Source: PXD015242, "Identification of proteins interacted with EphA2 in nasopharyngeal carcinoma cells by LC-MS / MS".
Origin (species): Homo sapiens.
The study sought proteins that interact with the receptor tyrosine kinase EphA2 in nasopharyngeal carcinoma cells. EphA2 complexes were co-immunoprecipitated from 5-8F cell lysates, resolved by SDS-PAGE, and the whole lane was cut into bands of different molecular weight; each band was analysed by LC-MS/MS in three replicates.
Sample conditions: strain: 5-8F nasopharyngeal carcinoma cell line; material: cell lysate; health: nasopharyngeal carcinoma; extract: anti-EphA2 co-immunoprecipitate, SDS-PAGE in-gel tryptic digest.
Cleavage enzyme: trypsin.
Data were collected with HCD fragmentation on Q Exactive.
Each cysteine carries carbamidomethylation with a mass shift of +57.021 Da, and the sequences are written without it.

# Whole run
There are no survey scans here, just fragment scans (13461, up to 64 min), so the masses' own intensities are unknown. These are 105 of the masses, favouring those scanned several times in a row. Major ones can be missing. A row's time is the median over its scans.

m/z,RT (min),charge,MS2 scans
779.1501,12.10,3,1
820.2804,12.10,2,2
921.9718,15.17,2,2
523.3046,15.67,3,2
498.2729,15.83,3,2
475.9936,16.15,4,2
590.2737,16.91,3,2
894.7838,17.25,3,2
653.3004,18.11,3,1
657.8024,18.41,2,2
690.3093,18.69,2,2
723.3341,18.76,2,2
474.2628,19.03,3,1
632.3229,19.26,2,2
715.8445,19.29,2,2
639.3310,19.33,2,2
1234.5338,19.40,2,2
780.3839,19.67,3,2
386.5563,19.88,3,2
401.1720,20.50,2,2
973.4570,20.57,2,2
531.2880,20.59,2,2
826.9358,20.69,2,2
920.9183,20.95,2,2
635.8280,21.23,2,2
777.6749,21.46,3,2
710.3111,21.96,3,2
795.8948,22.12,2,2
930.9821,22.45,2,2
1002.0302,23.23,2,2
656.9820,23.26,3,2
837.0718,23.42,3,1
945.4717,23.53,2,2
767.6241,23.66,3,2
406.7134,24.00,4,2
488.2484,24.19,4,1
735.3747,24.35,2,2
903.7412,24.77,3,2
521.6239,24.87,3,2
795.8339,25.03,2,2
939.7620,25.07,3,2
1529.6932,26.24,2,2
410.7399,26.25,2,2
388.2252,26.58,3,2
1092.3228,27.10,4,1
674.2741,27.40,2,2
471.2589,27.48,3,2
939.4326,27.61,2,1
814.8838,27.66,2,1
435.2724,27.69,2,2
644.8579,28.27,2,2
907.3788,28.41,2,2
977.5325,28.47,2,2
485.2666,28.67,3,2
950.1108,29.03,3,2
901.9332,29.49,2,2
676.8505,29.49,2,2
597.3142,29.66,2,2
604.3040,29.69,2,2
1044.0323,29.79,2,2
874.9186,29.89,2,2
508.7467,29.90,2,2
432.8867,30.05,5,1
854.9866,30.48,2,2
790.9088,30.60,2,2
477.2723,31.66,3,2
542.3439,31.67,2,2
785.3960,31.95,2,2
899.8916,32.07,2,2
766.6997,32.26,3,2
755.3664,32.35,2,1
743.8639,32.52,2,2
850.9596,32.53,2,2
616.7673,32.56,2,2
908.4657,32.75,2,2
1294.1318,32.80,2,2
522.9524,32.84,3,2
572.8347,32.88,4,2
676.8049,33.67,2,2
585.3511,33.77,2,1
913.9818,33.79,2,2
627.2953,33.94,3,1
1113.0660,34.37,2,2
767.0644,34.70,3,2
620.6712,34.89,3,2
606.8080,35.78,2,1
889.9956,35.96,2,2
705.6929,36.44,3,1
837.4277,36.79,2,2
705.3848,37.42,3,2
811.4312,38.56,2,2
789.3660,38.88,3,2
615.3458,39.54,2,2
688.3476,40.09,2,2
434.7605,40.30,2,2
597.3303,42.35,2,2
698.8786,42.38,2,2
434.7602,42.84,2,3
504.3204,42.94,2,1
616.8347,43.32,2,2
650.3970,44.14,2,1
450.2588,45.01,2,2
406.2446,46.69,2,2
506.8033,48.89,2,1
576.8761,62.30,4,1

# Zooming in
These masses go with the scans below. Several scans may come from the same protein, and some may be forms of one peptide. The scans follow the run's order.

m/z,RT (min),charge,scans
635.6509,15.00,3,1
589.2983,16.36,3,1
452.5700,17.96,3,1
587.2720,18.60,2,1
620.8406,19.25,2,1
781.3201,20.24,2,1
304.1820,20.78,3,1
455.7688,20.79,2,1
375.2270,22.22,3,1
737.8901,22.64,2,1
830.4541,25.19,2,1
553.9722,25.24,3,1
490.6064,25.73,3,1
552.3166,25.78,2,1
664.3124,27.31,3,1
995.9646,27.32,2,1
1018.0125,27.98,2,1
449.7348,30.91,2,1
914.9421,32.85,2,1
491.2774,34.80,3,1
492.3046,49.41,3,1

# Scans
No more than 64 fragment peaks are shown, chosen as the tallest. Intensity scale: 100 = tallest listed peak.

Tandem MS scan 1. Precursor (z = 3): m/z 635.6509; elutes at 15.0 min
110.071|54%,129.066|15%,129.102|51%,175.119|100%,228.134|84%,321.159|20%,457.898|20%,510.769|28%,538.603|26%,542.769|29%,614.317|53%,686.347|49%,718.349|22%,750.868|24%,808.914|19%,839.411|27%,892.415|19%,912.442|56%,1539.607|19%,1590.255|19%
Peak identities: 175.119: y1 +R, 542.769: y9²⁺, 718.349: y12²⁺ +HVD, 839.411: y14²⁺ +IE, 129.066: b2 +GA, 228.134: b3 +V, 510.769: y9-CH4SO²⁺, 686.347: y12-CH4SO²⁺, 614.317: p-CH4SO³⁺, 110.071: H immonium
Best match: GAVIEHVDHSGM[Oxidation]RPLDR [90%]

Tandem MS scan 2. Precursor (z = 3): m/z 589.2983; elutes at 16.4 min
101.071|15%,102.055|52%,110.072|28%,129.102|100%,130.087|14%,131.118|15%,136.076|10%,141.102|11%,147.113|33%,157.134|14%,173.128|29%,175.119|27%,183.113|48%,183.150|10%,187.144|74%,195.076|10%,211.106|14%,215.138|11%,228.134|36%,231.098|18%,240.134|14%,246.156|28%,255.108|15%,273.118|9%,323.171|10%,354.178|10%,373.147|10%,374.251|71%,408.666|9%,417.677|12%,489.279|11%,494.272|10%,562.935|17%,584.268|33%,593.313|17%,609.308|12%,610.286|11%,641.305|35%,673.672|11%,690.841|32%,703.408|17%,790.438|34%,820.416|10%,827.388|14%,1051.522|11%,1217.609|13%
Peak identities: 147.113: y1 +K, 374.251: y3 +AR, 489.279: y4 +D, 703.408: y6 +LT, 790.438: y7 +S, 1051.522: y9 +NM[Oxidation], 641.305: y11²⁺ +TE, 690.841: y12²⁺ +V, 228.134: b2 +IN, 129.102: y1-H2O, 130.087: y1-NH3, 1217.609: y11-CH4SO, 609.308: y11-CH4SO²⁺, 211.106: b2-NH3, 255.108: internal NGT-H2O, 273.118: internal NGT, 102.055: E immonium
Best match: INGTVTENM[Oxidation]SLTDARK [99%]

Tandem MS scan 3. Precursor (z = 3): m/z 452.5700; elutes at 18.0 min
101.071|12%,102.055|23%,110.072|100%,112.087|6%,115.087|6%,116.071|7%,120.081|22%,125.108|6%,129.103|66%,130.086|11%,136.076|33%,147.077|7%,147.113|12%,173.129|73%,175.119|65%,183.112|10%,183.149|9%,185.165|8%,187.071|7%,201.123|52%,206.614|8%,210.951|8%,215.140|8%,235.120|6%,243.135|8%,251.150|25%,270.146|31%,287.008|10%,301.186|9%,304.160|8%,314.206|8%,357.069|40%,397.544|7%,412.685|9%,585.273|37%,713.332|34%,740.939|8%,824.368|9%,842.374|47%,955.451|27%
Peak identities: 175.119: y1 +R, 304.160: y2 +E, 585.273: y5 +GSH, 713.332: y6 +Q, 842.374: y7 +E, 955.451: y8 +L, 201.123: b2 +LS, 824.368: y7-H2O, 412.685: y7-H2O²⁺, 183.112: b2-H2O, 270.146: b3-H2O, 173.129: a2, 215.140: internal LE-CO, 243.135: internal LE, 314.206: internal SLL, 101.071: Q immonium, 102.055: E immonium, 110.072: H immonium, 112.087: R-NH3 immonium
Best match: LSSLLEQGSHER [99%]

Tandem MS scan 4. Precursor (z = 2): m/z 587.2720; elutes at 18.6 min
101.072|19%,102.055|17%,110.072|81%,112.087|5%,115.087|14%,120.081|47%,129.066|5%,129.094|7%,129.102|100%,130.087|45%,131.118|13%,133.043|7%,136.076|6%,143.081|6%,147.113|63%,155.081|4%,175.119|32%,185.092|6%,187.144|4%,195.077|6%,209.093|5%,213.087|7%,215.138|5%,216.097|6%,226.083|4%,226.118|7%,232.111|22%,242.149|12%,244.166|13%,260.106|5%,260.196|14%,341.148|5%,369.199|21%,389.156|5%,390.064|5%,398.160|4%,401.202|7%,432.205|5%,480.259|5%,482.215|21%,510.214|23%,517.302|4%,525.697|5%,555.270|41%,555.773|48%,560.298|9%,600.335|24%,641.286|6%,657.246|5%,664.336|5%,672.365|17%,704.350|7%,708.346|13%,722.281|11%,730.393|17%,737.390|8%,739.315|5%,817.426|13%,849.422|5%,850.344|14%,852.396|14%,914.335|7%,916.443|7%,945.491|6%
Peak identities: 147.113: y1 +K, 260.196: y2 +L, 517.302: y4 +EQ, 664.336: y5 +M[Oxidation], 401.202: y6²⁺ +H, 226.083: b2 +[Gln->pyro-Glu]-QN, 510.214: b4 +FH, 657.246: b5 +M[Oxidation], 914.335: b7 +EQ, 129.102: y1-H2O, 130.087: y1-NH3, 600.335: y5-CH4SO, 369.199: y6-CH4SO²⁺, 850.344: b7-CH4SO, 482.215: a4, 555.270: p-CH4SO²⁺, 101.072: Q immonium, 102.055: E immonium, 110.072: H immonium, 120.081: F immonium, 555.773: p-CH4SO²⁺ M+1
Best match: [Gln->pyro-Glu]-QNFHM[Oxidation]EQLK [99%]

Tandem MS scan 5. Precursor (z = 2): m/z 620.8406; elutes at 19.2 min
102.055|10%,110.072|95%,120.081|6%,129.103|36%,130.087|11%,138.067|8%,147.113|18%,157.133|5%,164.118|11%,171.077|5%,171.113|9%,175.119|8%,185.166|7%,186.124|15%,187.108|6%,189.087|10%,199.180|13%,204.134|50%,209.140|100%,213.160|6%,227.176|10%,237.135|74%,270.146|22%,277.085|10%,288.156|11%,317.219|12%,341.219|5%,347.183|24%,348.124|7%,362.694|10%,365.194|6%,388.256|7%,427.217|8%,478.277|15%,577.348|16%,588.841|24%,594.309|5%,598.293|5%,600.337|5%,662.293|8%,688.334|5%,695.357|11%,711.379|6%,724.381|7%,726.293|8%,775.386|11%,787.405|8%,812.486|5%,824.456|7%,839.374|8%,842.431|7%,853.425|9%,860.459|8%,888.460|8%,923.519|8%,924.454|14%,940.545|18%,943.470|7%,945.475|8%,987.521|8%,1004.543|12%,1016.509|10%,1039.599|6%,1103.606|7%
Peak identities: 147.113: y1 +K, 204.134: y2 +G, 317.219: y3 +I, 388.256: y4 +A, 1004.543: y9, 1103.606: y10 +V, 237.135: b2 +HV, 365.194: b3 +Q, 478.277: b4 +L, 577.348: b5 +V, 724.381: b6 +M[Oxidation], 362.694: b6²⁺, 853.425: b7 +E, 427.217: b7²⁺, 924.454: b8 +A, 129.103: y1-H2O, 130.087: y1-NH3, 186.124: y2-H2O, 187.108: y2-NH3, 600.337: y6-CH4SO, 812.486: y8-CH4SO, 940.545: y9-CH4SO, 987.521: y9-NH3, 347.183: b3-H2O, 860.459: b8-CH4SO, 209.140: a2, 588.841: p-CH4SO²⁺, 171.113: internal IG, 185.166: internal LV-CO, 213.160: internal LV, 277.085: internal M[Oxidation]E, 341.219: internal VQL, 348.124: internal M[Oxidation]EA, 102.055: E immonium, 110.072: H immonium
Best match: HVQLVM[Oxidation]EAIGK [99%]

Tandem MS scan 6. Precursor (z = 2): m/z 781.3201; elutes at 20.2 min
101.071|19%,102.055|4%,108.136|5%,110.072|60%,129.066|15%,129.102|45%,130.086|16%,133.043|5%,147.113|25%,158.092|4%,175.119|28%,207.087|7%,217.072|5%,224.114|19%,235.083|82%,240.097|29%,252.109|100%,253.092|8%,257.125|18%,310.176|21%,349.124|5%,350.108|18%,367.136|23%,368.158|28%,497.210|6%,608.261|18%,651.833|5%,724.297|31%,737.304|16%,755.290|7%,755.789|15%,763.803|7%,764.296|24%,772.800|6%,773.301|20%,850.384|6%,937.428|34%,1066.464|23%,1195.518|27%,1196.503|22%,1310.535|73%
Peak identities: 175.119: y1 +R, 608.261: y4 +CLC, 737.304: y5 +E, 850.384: y6 +L, 937.428: y7 +S, 1066.464: y8 +E, 1195.518: y9 +E, 1310.535: y10 +D, 724.297: y11²⁺ +H, 252.109: b2 +NH, 367.136: b3 +D, 158.092: y1-NH3, 235.083: b2-NH3, 349.124: b3-H2O, 350.108: b3-NH3, 224.114: a2, 772.800: p-NH3²⁺, 253.092: internal HD, 102.055: E immonium, 110.072: H immonium, 133.043: C(cam) immonium
Best match: NHDEESLECLCR [90%]

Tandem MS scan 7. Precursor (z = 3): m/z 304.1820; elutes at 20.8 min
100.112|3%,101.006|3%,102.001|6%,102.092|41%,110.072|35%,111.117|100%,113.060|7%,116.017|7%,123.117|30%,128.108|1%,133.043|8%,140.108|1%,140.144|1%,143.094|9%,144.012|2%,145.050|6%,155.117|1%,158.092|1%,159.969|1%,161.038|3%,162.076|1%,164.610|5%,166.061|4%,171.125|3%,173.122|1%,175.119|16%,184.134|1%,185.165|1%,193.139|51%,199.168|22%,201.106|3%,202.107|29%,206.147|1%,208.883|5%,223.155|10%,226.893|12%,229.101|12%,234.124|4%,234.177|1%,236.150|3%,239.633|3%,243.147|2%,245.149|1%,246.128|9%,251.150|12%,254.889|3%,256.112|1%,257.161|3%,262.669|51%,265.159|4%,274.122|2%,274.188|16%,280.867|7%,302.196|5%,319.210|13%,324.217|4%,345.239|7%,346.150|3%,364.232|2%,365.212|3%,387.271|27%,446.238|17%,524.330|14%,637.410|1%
Peak identities: 175.119: y1 +R, 274.188: y2 +V, 387.271: y3 +I, 524.330: y4 +H, 262.669: y4²⁺, 637.410: y5 +L, 319.210: y5²⁺, 274.122: b2 +CL, 158.092: y1-NH3, 257.161: y2-NH3, 256.112: b2-H2O, 133.043: a1, 246.128: a2, 364.232: internal LLH, 110.072: H immonium
Best match: CLLHIVR [99%]

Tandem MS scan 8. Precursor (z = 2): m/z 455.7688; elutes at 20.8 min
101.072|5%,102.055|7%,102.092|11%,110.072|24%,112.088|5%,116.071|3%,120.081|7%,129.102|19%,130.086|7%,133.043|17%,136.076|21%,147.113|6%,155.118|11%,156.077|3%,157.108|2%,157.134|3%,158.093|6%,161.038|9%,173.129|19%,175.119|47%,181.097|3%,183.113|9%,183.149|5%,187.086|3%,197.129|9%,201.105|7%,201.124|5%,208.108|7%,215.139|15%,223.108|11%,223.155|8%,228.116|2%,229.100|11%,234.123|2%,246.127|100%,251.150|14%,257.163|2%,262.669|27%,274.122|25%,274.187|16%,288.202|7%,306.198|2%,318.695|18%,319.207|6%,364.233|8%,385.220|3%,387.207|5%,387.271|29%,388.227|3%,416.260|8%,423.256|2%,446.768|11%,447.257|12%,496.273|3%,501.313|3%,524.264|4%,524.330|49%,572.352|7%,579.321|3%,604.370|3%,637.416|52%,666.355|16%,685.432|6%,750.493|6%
The same neutral mass as scan 7, at another charge and at about the same time. Recurring here: that scan's b2, y1, y2, y3, y4, y4²⁺, y5 and y5²⁺.
Peak identities: 175.119: y1 +R, 274.187: y2 +V, 387.271: y3 +I, 524.330: y4 +H, 262.669: y4²⁺, 637.416: y5 +L, 319.207: y5²⁺, 750.493: y6 +L, 274.122: b2 +CL, 387.207: b3 +L, 524.264: b4 +H, 157.108: y1-H2O, 158.093: y1-NH3, 257.163: y2-NH3, 133.043: a1, 246.127: a2, 496.273: a4, 447.257: p-NH3²⁺, 223.155: internal LH-CO, 251.150: internal LH, 364.233: internal LLH, 110.072: H immonium, 112.088: R-NH3 immonium
Best match: CLLHIVR [99%]

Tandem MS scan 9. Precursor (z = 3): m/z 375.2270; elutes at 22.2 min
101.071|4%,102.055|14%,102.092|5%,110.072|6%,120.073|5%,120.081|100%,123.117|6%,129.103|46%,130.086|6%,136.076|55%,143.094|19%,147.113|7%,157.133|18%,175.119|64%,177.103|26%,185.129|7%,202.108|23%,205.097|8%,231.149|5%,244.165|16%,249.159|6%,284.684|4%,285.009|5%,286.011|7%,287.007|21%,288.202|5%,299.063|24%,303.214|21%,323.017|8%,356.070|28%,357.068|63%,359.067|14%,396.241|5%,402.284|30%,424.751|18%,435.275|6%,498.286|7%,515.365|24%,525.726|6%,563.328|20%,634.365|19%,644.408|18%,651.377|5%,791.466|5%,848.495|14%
Peak identities: 175.119: y1 +R, 303.214: y2 +K, 402.284: y3 +V, 515.365: y4 +L, 644.408: y5 +E, 791.466: y6 +F, 396.241: y6²⁺, 848.495: y7 +G, 424.751: y7²⁺, 498.286: y8²⁺ +F, 102.055: E immonium, 120.081: F immonium
Best match: KFGFELVKR [99%]

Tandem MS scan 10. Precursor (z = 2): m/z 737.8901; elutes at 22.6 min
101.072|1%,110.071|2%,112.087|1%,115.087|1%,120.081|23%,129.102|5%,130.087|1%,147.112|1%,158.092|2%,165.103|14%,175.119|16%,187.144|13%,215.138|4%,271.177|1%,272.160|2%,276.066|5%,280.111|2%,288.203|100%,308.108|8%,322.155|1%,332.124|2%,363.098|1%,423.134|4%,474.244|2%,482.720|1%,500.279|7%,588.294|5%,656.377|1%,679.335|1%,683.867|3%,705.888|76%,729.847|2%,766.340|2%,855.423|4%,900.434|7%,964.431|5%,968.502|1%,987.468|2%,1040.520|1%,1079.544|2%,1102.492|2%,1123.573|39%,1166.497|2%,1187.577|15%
Peak identities: 175.119: y1 +R, 288.203: y2 +L, 500.279: y4 +PD, 656.377: y5 +R, 215.138: b2 +TL, 272.160: b3 +G, 1187.577: b11, 158.092: y1-NH3, 271.177: y2-NH3, 855.423: y7-NH3, 968.502: y8-NH3, 1123.573: b11-CH4SO, 187.144: a2, 705.888: p-CH4SO²⁺, 112.087: R-NH3 immonium
Best match: TLGM[Oxidation]AISERPDLR [99%]

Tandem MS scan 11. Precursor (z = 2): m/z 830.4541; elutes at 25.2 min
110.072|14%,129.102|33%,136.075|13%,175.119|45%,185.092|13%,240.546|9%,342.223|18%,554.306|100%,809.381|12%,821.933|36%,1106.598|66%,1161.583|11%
Peak identities: 175.119: y1 +R, 1106.598: y9, 342.223: b3 +KGR, 554.306: b5 +PD, 1161.583: b10, 821.933: p-NH3²⁺, 136.075: Y immonium
Best match: KGRPDPYAYIPLNR [90%]

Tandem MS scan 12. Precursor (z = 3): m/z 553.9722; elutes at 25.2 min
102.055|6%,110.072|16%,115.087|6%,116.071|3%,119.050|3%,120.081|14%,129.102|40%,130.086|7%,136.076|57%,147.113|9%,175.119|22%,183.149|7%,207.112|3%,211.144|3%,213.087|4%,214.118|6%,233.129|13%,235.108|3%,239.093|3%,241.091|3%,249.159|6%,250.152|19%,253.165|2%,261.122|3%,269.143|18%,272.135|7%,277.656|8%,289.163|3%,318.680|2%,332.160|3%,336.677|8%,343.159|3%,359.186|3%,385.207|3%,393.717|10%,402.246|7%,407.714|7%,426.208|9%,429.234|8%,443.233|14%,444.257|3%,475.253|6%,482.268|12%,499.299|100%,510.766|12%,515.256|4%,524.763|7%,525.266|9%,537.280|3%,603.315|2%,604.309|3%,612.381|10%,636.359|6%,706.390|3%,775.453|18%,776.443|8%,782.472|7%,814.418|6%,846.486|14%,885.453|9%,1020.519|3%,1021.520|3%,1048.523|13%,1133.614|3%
Peak identities: 175.119: y1 +R, 289.163: y2 +N, 402.246: y3 +L, 499.299: y4 +P, 250.152: y4²⁺, 612.381: y5 +I, 775.453: y6 +Y, 846.486: y7 +A, 277.656: b5²⁺, 814.418: b7 +PY, 407.714: b7²⁺, 885.453: b8 +A, 443.233: b8²⁺, 1048.523: b9 +Y, 524.763: b9²⁺, 272.135: y2-NH3, 482.268: y4-NH3, 537.280: b5-NH3, 269.143: b5-NH3²⁺, 1020.519: a9, 183.149: internal IP-CO, 207.112: internal YA-CO, 211.144: internal IP, 213.087: internal PD, 233.129: internal PY-CO, 235.108: internal YA, 261.122: internal PY, 332.160: internal PYA, 426.208: internal GRPD, 136.076: Y immonium, 525.266: b9²⁺ M+1, 1021.520: a9 M+1
Best match: KGRPDPYAYIPLNR [99%]

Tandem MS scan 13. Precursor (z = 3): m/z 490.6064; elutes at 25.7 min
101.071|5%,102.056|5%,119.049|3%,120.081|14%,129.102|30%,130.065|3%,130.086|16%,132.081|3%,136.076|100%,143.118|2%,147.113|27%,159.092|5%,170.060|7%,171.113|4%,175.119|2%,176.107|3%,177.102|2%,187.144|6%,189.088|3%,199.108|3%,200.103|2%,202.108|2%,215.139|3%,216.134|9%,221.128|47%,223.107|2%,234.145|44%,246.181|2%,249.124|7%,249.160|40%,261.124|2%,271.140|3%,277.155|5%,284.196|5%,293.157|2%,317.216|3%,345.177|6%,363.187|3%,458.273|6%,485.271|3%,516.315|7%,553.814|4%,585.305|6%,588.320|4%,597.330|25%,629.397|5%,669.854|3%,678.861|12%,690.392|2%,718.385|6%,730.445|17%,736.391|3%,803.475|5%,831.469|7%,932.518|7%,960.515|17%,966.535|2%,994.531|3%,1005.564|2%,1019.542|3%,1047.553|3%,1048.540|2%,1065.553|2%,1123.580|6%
Peak identities: 147.113: y1 +K, 234.145: y2 +S, 363.187: y3 +E, 736.391: y6 +PYL, 1005.564: y8 +IR, 553.814: y9²⁺ +T, 597.330: y10²⁺ +S, 678.861: y11²⁺ +Y, 277.155: b2 +LY, 831.469: b7, 994.531: b8 +Y, 129.102: y1-H2O, 130.086: y1-NH3, 216.134: y2-H2O, 345.177: y3-H2O, 588.320: y10-H2O²⁺, 669.854: y11-H2O²⁺, 249.160: a2, 803.475: a7, 966.535: a8, 187.144: internal TI-CO, 189.088: internal ST, 215.139: internal TI, 261.124: internal PY, 458.273: internal STIR, 102.056: E immonium, 136.076: Y immonium
Best match: LYSTIRPYLESK [99%]
Apparently also in the isolation window: TFTLAQAVK, charge 2, m/z 489.79; its peaks: 246.181: y2, 249.124: b2, 317.216: y3, 516.315: y5, 629.397: y6, 730.445: y7

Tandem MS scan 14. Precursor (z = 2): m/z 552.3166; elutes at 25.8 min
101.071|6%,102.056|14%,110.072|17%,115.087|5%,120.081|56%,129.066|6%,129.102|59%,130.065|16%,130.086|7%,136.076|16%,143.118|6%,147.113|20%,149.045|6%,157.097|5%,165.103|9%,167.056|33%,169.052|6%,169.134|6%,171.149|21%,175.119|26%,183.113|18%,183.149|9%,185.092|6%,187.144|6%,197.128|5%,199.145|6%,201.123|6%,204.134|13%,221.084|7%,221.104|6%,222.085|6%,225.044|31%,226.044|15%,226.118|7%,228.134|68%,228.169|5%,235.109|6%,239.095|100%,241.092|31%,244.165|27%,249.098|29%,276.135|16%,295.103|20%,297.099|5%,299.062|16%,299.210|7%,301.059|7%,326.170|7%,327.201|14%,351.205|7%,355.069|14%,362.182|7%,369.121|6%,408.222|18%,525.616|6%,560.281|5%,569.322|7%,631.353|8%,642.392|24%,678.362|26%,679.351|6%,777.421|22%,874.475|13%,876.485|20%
Peak identities: 147.113: y1 +K, 204.134: y2 +G, 351.205: y3 +F, 408.222: y4 +G, 678.362: y7 +GNV, 777.421: y8 +V, 876.485: y9 +V, 129.066: b2 +GA, 228.134: b3 +V, 327.201: b4 +V, 129.102: y1-H2O, 130.086: y1-NH3, 101.071: a2, 299.210: a4, 120.081: F immonium
Best match: GAVVVGNVGFGK [99%]

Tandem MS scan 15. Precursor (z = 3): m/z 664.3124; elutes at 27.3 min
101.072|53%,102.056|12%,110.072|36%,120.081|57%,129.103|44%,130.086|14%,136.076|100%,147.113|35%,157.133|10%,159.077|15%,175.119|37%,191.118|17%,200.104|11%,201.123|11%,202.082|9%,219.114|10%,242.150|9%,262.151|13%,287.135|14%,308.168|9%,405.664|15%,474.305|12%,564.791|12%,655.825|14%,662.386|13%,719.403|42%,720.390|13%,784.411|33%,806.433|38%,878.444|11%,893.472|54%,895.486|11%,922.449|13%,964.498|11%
Peak identities: 175.119: y1 +R, 474.305: y4 +SVL, 662.386: y6 +ST, 719.403: y7 +G, 806.433: y8 +S, 893.472: y9 +S, 964.498: y10 +A, 219.114: b2 +AF, 191.118: a2, 287.135: internal SAQ, 101.072: Q immonium, 120.081: F immonium
Best match: AFM[Oxidation]DIM[Oxidation]SAQASSGSTSVLR [90%]

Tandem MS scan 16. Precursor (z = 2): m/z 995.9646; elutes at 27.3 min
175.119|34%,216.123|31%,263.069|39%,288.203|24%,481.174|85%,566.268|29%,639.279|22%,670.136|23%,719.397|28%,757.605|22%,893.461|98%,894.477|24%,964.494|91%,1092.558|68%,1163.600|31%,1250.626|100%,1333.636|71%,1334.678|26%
The same neutral mass as scan 15, in a different charge state and at about the same time. Shared peaks include that scan's y1, y7, y9 and y10.
Peak identities: 175.119: y1 +R, 288.203: y2 +L, 719.397: y7, 893.461: y9 +SS, 964.494: y10 +A, 1092.558: y11 +Q, 1163.600: y12 +A, 1250.626: y13 +S, 481.174: b4, 263.069: internal M[Oxidation]D
Best match: AFM[Oxidation]DIM[Oxidation]SAQASSGSTSVLR [99%]

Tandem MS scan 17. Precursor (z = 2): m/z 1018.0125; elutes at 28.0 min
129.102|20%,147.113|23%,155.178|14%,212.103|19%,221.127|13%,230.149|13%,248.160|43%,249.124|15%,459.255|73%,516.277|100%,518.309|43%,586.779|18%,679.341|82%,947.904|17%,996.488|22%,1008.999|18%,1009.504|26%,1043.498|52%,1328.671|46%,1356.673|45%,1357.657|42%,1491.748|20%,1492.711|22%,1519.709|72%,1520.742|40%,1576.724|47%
Peak identities: 147.113: y1 +K, 248.160: y2 +T, 459.255: y4 +PN, 516.277: y5 +G, 679.341: y6 +Y, 249.124: b2 +TF, 518.309: b4 +LR, 586.779: b10²⁺, 1356.673: b12 +AI, 129.102: y1-H2O, 230.149: y2-H2O, 221.127: a2, 1008.999: p-H2O²⁺, 1009.504: p-NH3²⁺, 212.103: internal PN
Best match: TFLRPSPEDEAIYGPNTK [99%]

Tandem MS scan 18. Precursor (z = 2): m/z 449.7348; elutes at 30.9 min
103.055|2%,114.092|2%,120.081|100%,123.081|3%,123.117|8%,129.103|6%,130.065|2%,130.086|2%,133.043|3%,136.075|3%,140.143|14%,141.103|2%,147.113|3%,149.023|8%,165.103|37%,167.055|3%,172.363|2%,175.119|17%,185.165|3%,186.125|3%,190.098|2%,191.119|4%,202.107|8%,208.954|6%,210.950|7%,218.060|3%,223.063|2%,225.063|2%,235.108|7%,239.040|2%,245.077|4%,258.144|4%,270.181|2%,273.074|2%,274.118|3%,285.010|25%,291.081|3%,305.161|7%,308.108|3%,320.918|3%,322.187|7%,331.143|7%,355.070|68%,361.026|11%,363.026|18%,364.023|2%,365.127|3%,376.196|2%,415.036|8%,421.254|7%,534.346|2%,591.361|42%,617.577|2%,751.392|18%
Peak identities: 175.119: y1 +R, 322.187: y2 +F, 421.254: y3 +V, 534.346: y4 +L, 591.361: y5 +G, 751.392: y6 +C, 376.196: y6²⁺, 308.108: b2 +FC, 365.127: b3 +G, 305.161: y2-NH3, 218.060: internal CG, 270.181: internal GLV, 331.143: internal CGL, 120.081: F immonium, 133.043: C(cam) immonium
Best match: FCGLVFR [99%]

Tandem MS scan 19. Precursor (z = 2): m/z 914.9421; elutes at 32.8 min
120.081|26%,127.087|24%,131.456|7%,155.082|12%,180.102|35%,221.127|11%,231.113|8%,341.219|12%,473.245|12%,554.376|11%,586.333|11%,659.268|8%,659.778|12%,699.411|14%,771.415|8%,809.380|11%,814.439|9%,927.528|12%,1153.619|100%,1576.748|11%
Peak identities: 473.245: y4, 586.333: y5 +I, 699.411: y6 +I, 814.439: y7 +D, 927.528: y8 +L, 1153.619: y10 +PE
Best match: LM[Oxidation]DNGEPELDIISNPR [90%]

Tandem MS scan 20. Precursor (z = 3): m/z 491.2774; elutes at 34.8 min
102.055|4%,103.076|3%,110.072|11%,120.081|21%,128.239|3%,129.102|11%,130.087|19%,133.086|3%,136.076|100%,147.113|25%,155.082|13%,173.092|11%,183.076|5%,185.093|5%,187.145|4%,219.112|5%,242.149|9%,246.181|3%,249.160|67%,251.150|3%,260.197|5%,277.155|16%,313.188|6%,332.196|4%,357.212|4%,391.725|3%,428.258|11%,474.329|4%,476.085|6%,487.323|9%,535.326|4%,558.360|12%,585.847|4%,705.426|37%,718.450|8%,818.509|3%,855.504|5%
Peak identities: 147.113: y1 +K, 260.197: y2 +L, 187.145: y3²⁺ +L, 474.329: y4 +T, 718.450: y6 +ML, 855.504: y7 +H, 428.258: y7²⁺, 535.326: y9²⁺ +TL, 585.847: y10²⁺ +T, 129.102: y1-H2O, 130.087: y1-NH3, 183.076: b2-H2O, 102.055: a1, 173.092: a2, 110.072: H immonium
Best match: EATTTLHMLTLLK [99%]
Apparently also in the isolation window: YLFALQVK, charge 2, m/z 491.29; its peaks: 246.181: y2, 277.155: b2, 487.323: y4, 558.360: y5, 705.426: y6, 818.509: y7

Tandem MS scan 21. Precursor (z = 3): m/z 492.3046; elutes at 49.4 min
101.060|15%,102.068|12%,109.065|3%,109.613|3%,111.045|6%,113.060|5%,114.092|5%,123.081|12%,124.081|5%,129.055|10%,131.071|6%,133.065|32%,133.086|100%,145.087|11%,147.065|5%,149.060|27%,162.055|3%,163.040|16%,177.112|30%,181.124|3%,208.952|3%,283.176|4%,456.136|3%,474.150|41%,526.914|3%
Peak identities: none
Best match: no reliable match

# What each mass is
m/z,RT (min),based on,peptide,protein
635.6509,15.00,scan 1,GAVIEHVDHSGM[Oxidation]RPLDR,TANC1
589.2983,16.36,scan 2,INGTVTENM[Oxidation]SLTDARK,TJP2
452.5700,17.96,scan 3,LSSLLEQGSHER,ZBTB21
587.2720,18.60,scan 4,[Gln->pyro-Glu]-QNFHM[Oxidation]EQLK,SMARCC1
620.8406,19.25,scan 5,HVQLVM[Oxidation]EAIGK,RRP12
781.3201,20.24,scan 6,NHDEESLECLCR,EIF4G1 (or a close relative)
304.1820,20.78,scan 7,CLLHIVR,RRP12
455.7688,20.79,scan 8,CLLHIVR,RRP12
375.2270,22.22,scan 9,KFGFELVKR,RRP12
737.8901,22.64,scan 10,TLGM[Oxidation]AISERPDLR,RRP12
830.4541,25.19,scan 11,KGRPDPYAYIPLNR,RRP12
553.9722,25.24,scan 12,KGRPDPYAYIPLNR,RRP12
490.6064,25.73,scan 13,LYSTIRPYLESK,RRP12
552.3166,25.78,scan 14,GAVVVGNVGFGK,TANC1
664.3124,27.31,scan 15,AFM[Oxidation]DIM[Oxidation]SAQASSGSTSVLR,RRP12
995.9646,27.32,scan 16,AFM[Oxidation]DIM[Oxidation]SAQASSGSTSVLR,RRP12
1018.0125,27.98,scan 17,TFLRPSPEDEAIYGPNTK,TJP2
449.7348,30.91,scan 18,FCGLVFR,ZNF644
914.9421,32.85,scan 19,LM[Oxidation]DNGEPELDIISNPR,MORC2
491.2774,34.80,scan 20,EATTTLHMLTLLK,RRP12
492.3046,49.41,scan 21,unassigned,-

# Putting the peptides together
- Scans 1 and 14: 2 peptides of Protein TANC1 (TANC1, Q9C0D5). These scans cover residues 409-420 and 1234-1250 of its 1861 residues.
- Scans 2 and 17: 2 peptides of Tight junction protein 2 (TJP2, Q9UDY2). These scans cover residues 353-368 and 494-511 of its 1190 residues.
- Scans 5, 7, 8, 9, 10, 11, 12, 13, 15, 16 and 20: 8 peptides of RRP12-like protein (RRP12, Q5JTH9). These scans cover residues 193-211, 300-312, 646-658, 772-783, 839-845, 981-991, 1014-1022 and 1245-1258 of its 1297 residues.